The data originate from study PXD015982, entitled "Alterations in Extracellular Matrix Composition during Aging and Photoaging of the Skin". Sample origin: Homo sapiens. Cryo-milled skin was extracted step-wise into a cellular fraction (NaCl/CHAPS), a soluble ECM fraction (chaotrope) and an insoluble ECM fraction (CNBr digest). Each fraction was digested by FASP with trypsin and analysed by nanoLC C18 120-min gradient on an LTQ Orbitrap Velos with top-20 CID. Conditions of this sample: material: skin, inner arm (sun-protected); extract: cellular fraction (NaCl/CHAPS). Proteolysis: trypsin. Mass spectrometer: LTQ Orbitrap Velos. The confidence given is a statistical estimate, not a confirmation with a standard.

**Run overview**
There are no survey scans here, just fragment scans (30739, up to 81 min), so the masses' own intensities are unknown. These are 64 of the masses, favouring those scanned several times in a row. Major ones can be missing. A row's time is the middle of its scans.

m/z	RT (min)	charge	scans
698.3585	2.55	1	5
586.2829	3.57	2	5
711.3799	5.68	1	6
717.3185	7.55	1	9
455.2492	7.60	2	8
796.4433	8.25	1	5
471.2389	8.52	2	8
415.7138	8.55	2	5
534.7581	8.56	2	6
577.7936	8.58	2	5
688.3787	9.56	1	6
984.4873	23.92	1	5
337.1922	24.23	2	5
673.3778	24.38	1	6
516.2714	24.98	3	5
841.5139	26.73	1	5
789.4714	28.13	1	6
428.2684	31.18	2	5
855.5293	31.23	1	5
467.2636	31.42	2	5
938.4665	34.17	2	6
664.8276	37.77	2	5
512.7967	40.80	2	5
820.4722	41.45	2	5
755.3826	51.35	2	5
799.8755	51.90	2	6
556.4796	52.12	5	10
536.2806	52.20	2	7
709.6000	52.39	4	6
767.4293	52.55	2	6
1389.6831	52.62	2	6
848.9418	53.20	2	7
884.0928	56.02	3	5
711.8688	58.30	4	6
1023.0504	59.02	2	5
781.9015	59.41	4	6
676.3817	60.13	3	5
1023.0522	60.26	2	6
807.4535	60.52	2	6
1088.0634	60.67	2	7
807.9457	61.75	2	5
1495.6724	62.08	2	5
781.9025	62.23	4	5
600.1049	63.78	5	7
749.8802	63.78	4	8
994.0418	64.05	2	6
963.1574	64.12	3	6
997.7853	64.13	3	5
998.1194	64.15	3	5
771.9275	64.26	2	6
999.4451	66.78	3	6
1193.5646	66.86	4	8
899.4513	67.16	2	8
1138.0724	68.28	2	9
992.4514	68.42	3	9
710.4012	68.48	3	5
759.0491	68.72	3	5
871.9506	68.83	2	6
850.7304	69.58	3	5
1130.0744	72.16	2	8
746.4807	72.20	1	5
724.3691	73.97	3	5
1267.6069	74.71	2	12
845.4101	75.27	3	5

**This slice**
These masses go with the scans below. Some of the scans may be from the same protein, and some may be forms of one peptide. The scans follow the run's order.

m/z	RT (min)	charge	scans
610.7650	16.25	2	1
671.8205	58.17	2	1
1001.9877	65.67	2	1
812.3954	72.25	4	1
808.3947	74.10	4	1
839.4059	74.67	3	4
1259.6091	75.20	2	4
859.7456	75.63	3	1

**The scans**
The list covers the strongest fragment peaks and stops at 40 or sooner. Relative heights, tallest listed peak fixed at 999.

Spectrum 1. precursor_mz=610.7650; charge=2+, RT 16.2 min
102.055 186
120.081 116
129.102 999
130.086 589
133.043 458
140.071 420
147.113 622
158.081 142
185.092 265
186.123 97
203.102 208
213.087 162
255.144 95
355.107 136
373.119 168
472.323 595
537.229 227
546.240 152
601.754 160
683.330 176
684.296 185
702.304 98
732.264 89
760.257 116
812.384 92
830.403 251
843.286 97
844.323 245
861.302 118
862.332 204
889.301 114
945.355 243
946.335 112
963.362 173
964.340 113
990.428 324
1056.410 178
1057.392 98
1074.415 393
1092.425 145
Fragment assignments:
  147.113 y1 +K
  683.330 y6
  830.403 y7 +F
  990.428 y8 +C(cam)
  546.240 y9 2+ +T
  760.257 b6
  889.301 b7 +E
  1074.415 b9 +GK
  129.102 y1-H2O
  130.086 y1-NH3
  812.384 y7-H2O
  213.087 b2-H2O
  373.119 b3-H2O
  1056.410 b9-H2O
  1057.392 b9-NH3
  102.055 a1
  203.102 a2
  732.264 a6
  861.302 a7
  601.754 parent-H2O 2+
  186.123 internal GK
  120.081 immonium F
  133.043 immonium C(cam)
Proposed sequence: ETC(cam)FAEEGKK with a sodium ion in place of a proton (+21.982 Da); the site is not settled - 90%
From: Albumin (ALB, P02768)

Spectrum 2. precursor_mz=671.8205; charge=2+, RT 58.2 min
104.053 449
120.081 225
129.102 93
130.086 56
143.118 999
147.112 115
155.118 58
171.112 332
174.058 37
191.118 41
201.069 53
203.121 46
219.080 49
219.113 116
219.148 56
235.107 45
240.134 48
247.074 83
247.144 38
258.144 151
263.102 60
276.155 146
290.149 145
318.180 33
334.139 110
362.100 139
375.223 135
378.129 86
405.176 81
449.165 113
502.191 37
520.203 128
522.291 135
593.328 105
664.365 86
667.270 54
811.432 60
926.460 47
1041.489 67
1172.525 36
Fragment assignments:
  147.112 y1 +K
  276.155 y2 +E
  375.223 y3 +V
  522.291 y4 +F
  593.328 y5 +A
  664.365 y6 +A
  811.432 y7 +F
  926.460 y8 +D
  1041.489 y9 +D
  1172.525 y10 +M
  171.112 b2 +AV
  129.102 y1-H2O
  130.086 y1-NH3
  258.144 y2-H2O
  143.118 a2
  191.118 internal FA-CO
  219.080 internal MD-CO
  219.113 internal FA
  219.148 internal FV-CO
  235.107 internal DF-CO
  247.074 internal MD
  247.144 internal FV
  263.102 internal DF
  290.149 internal FAA
  318.180 internal AFV
  334.139 internal DFA
  362.100 internal MDD
  378.129 internal DDF
  405.176 internal DFAA
  449.165 internal DDFA
  104.053 immonium M
  120.081 immonium F
Proposed sequence: AVMDDFAAFVEK - 99%
From: Albumin (ALB, P02768)

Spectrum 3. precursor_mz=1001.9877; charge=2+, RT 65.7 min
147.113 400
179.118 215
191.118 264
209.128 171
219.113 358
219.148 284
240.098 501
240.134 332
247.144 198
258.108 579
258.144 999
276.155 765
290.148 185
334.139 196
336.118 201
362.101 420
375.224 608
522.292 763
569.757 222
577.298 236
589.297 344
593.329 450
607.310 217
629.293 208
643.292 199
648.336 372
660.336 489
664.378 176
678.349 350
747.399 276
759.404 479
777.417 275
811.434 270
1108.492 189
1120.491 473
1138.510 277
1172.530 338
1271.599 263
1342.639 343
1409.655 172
Relative to scan 2, the neutral mass is about 660.33 Da heavier. Recurring here: scan 2's y1, y2, y3, y4, y5, y7 and y10.
Fragment assignments:
  147.113 y1 +K
  276.155 y2 +E
  375.224 y3 +V
  522.292 y4 +F
  593.329 y5 +A
  811.434 y7 +FA
  1172.530 y10 +MDD
  1271.599 y11 +V
  1342.639 y12 +A
  258.108 b2 +EQ
  258.144 y2-H2O
  240.098 b2-H2O
  191.118 internal FA-CO
  219.113 internal FA
  219.148 internal FV-CO
  247.144 internal FV
  290.148 internal FAA
  334.139 internal DFA
  362.101 internal MDD
Proposed sequence: EQLK(hex)AVMDDFAAFVEK - 90%
From: Albumin (ALB, P02768)

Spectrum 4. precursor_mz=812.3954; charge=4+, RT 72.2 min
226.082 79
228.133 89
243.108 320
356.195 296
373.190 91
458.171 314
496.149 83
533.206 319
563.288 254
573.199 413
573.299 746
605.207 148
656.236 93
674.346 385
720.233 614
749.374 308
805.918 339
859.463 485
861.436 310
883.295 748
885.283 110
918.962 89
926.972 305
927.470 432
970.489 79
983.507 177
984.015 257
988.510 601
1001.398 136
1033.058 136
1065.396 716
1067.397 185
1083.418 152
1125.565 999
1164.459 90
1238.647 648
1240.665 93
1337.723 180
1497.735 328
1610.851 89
Fragment assignments:
  573.299 y5
  674.346 y6 +T
  859.463 y7 +K(cam)
  988.510 y8 +E
  1125.565 y9 +H
  563.288 y9 2+
  1238.647 y10 +L
  1337.723 y11 +V
  1497.735 y12 +C(cam)
  749.374 y12 2+
  1610.851 y13 +L
  805.918 y13 2+
  926.972 y15 2+ +NQ
  983.507 y16 2+ +L
  1033.058 y17 2+ +V
  605.207 b5
  720.233 b6 +D
  883.295 b7 +Y
  1083.418 b9 +LS
  970.489 y8-H2O
  861.436 y14-NH3 2+
  656.236 b6-CH4SO
  1065.396 b9-H2O
  1164.459 b10-H2O
  228.133 internal LN
  243.108 internal NQ
  356.195 internal LNQ
  373.190 internal LC(cam)V
  458.171 internal PC(cam)AE
  573.199 internal PC(cam)AED
  927.470 y15 2+ 13C
  984.015 y16 2+ 13C
Proposed sequence: M(ox)PC(cam)AEDYLSVVLNQLC(cam)VLHEK(cam)TPVSDR - 75%; or MP(ox)C(cam)AEDYLSVVLNQLC(cam)VLHEK(cam)TPVSDR - 10%
The site of the modification is ambiguous.
From: Albumin (ALB, P02768)

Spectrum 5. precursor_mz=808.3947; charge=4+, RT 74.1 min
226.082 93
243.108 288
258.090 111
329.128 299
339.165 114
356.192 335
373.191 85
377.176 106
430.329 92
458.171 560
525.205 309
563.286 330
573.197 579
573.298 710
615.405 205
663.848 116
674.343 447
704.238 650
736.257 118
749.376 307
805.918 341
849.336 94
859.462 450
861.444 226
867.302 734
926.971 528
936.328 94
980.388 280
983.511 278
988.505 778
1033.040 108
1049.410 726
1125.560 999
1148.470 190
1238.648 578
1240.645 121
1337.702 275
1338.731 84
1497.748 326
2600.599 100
Fragment assignments:
  377.176 y3 +SDR
  573.298 y5 +PV
  674.343 y6 +T
  859.462 y7 +K(cam)
  988.505 y8 +E
  1125.560 y9 +H
  563.286 y9 2+
  1238.648 y10 +L
  1337.702 y11 +V
  1497.748 y12 +C(cam)
  749.376 y12 2+
  805.918 y13 2+ +L
  926.971 y15 2+ +NQ
  983.511 y16 2+ +L
  1033.040 y17 2+ +V
  704.238 b6
  867.302 b7 +Y
  980.388 b8 +L
  861.444 y14-NH3 2+
  1049.410 b9-H2O
  1148.470 b10-H2O
  243.108 internal NQ
  258.090 internal PC(cam)
  329.128 internal PC(cam)A
  356.192 internal LNQ
  373.191 internal LC(cam)V
  458.171 internal PC(cam)AE
  573.197 internal PC(cam)AED
  736.257 internal PC(cam)AEDY
Proposed sequence: MPC(cam)AEDYLSVVLNQLC(cam)VLHEK(cam)TPVSDR - 90%
From: Albumin (ALB, P02768)

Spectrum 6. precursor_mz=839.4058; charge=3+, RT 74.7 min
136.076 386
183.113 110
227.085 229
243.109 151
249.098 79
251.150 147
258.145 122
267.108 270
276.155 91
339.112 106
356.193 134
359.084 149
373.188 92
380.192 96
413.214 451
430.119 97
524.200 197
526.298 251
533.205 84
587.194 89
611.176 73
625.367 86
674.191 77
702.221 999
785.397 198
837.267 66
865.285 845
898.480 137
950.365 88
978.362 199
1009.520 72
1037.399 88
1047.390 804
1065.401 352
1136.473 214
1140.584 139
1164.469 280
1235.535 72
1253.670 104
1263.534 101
Fragment assignments:
  276.155 y2 +EK
  413.214 y3 +H
  526.298 y4 +L
  625.367 y5 +V
  785.397 y6 +C(cam)
  898.480 y7 +L
  1140.584 y9 +NQ
  1253.670 y10 +L
  702.221 b6
  865.285 b7 +Y
  978.362 b8 +L
  1065.401 b9 +S
  1164.469 b10 +V
  1263.534 b11 +V
  258.145 y2-H2O
  1009.520 y8-NH3
  227.085 b2-H2O
  587.194 b5-H2O
  1047.390 b9-H2O
  1037.399 a9
  1136.473 a10
  1235.535 a11
  243.109 internal NQ
  249.098 internal HE-H2O
  251.150 internal LH
  267.108 internal HE
  356.193 internal LNQ
  373.188 internal LC(cam)V
  380.192 internal LHE
  136.076 immonium Y
Proposed sequence: M(ox)PC(cam)AED(-h2o)YLSVVLNQLC(cam)VLHEK - 40%; or M(ox)PC(cam)AE(-h2o)DYLSVVLNQLC(cam)VLHEK - 30%
The site of the modification is ambiguous.
From: Albumin (ALB, P02768), if the peptide is right

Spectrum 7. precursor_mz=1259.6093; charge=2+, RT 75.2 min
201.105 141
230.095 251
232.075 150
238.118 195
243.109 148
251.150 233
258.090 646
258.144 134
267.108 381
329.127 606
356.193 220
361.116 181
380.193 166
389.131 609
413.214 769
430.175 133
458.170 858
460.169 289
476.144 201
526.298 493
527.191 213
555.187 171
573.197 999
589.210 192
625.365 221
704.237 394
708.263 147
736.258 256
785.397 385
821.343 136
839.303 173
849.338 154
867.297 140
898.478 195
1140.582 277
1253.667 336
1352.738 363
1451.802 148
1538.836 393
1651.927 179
Relative to scan 5, this peptide measures about 712.35 Da lighter. Shared peaks include scan 5's b6 and b7. Moved by the same mass: that scan's y9 to 413.214 (y3 here), y10 to 526.298 (y4 here), y11 to 625.365 (y5 here), y12 to 785.397 (y6 here).
Fragment assignments:
  413.214 y3 +HEK
  526.298 y4 +L
  625.365 y5 +V
  785.397 y6 +C(cam)
  898.478 y7 +L
  1140.582 y9 +NQ
  1253.667 y10 +L
  1352.738 y11 +V
  1451.802 y12 +V
  1538.836 y13 +S
  1651.927 y14 +L
  389.131 b3 +MPC(cam)
  460.169 b4 +A
  589.210 b5 +E
  704.237 b6 +D
  867.297 b7 +Y
  258.144 y2-H2O
  201.105 a2
  839.303 a7
  230.095 internal PC(cam)-CO
  232.075 internal C(cam)A
  243.109 internal NQ
  251.150 internal LH
  258.090 internal PC(cam)
  267.108 internal HE
  329.127 internal PC(cam)A
  356.193 internal LNQ
  361.116 internal C(cam)AE
  380.193 internal LHE
  458.170 internal PC(cam)AE
  476.144 internal C(cam)AED
  573.197 internal PC(cam)AED
  736.258 internal PC(cam)AEDY
Proposed sequence: MPC(cam)AEDYLSVVLNQLC(cam)VLHEK - 99%
From: Albumin (ALB, P02768)

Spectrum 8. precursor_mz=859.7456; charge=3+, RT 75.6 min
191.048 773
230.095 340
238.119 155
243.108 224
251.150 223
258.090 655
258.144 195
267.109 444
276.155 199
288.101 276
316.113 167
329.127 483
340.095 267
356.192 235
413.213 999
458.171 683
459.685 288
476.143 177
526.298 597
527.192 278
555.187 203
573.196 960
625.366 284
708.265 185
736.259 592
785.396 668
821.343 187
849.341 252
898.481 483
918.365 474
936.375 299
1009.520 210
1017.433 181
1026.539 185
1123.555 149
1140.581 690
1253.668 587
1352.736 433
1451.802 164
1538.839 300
Against scan 7, the neutral mass is about 59.01 Da heavier. Recurring here: that scan's y5, y6, y7, y9, y10, y11, y12 and y13.
Fragment assignments:
  276.155 y2 +EK
  413.213 y3 +H
  526.298 y4 +L
  625.366 y5 +V
  785.396 y6 +C(cam)
  898.481 y7 +L
  1026.539 y8 +Q
  1140.581 y9 +N
  1253.668 y10 +L
  1352.736 y11 +V
  1451.802 y12 +V
  1538.839 y13 +S
  191.048 b1 +(carb)-M(ox)
  288.101 b2 +P
  258.144 y2-H2O
  1009.520 y8-NH3
  1123.555 y9-NH3
  230.095 internal PC(cam)-CO
  243.108 internal NQ
  251.150 internal LH
  258.090 internal PC(cam)
  267.109 internal HE
  316.113 internal AED
  329.127 internal PC(cam)A
  356.192 internal LNQ
  458.171 internal PC(cam)AE
  476.143 internal C(cam)AED
  573.196 internal PC(cam)AED
  736.259 internal PC(cam)AEDY
Proposed sequence: (carb)-M(ox)PC(cam)AEDYLSVVLNQLC(cam)VLHEK - 75%; or (carb)-MP(ox)C(cam)AEDYLSVVLNQLC(cam)VLHEK - 10%
The site of the modification is ambiguous.
From: Albumin (ALB, P02768)

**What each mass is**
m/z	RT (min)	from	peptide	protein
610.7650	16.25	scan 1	ETC(cam)FAEEGKK, carrying a sodium ion in place of a proton (+21.982 Da) at an undetermined site	ALB
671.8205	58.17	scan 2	AVMDDFAAFVEK	ALB
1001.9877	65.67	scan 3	EQLK(hex)AVMDDFAAFVEK	ALB
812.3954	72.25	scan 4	M(ox)PC(cam)AEDYLSVVLNQLC(cam)VLHEK(cam)TPVSDR (site uncertain)	ALB
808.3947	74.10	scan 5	MPC(cam)AEDYLSVVLNQLC(cam)VLHEK(cam)TPVSDR	ALB
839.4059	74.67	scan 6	M(ox)PC(cam)AED(-h2o)YLSVVLNQLC(cam)VLHEK (only a guess)	ALB, if the peptide is right
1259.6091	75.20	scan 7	MPC(cam)AEDYLSVVLNQLC(cam)VLHEK	ALB
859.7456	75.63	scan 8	(carb)-M(ox)PC(cam)AEDYLSVVLNQLC(cam)VLHEK (site uncertain)	ALB

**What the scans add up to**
- Scans 1, 2, 3, 4, 5, 7 and 8: 5 peptides of Albumin (ALB, P02768). These scans cover residues 470-496, 566-581 and 589-598 of its 609 residues. Scan 6 may belong here too.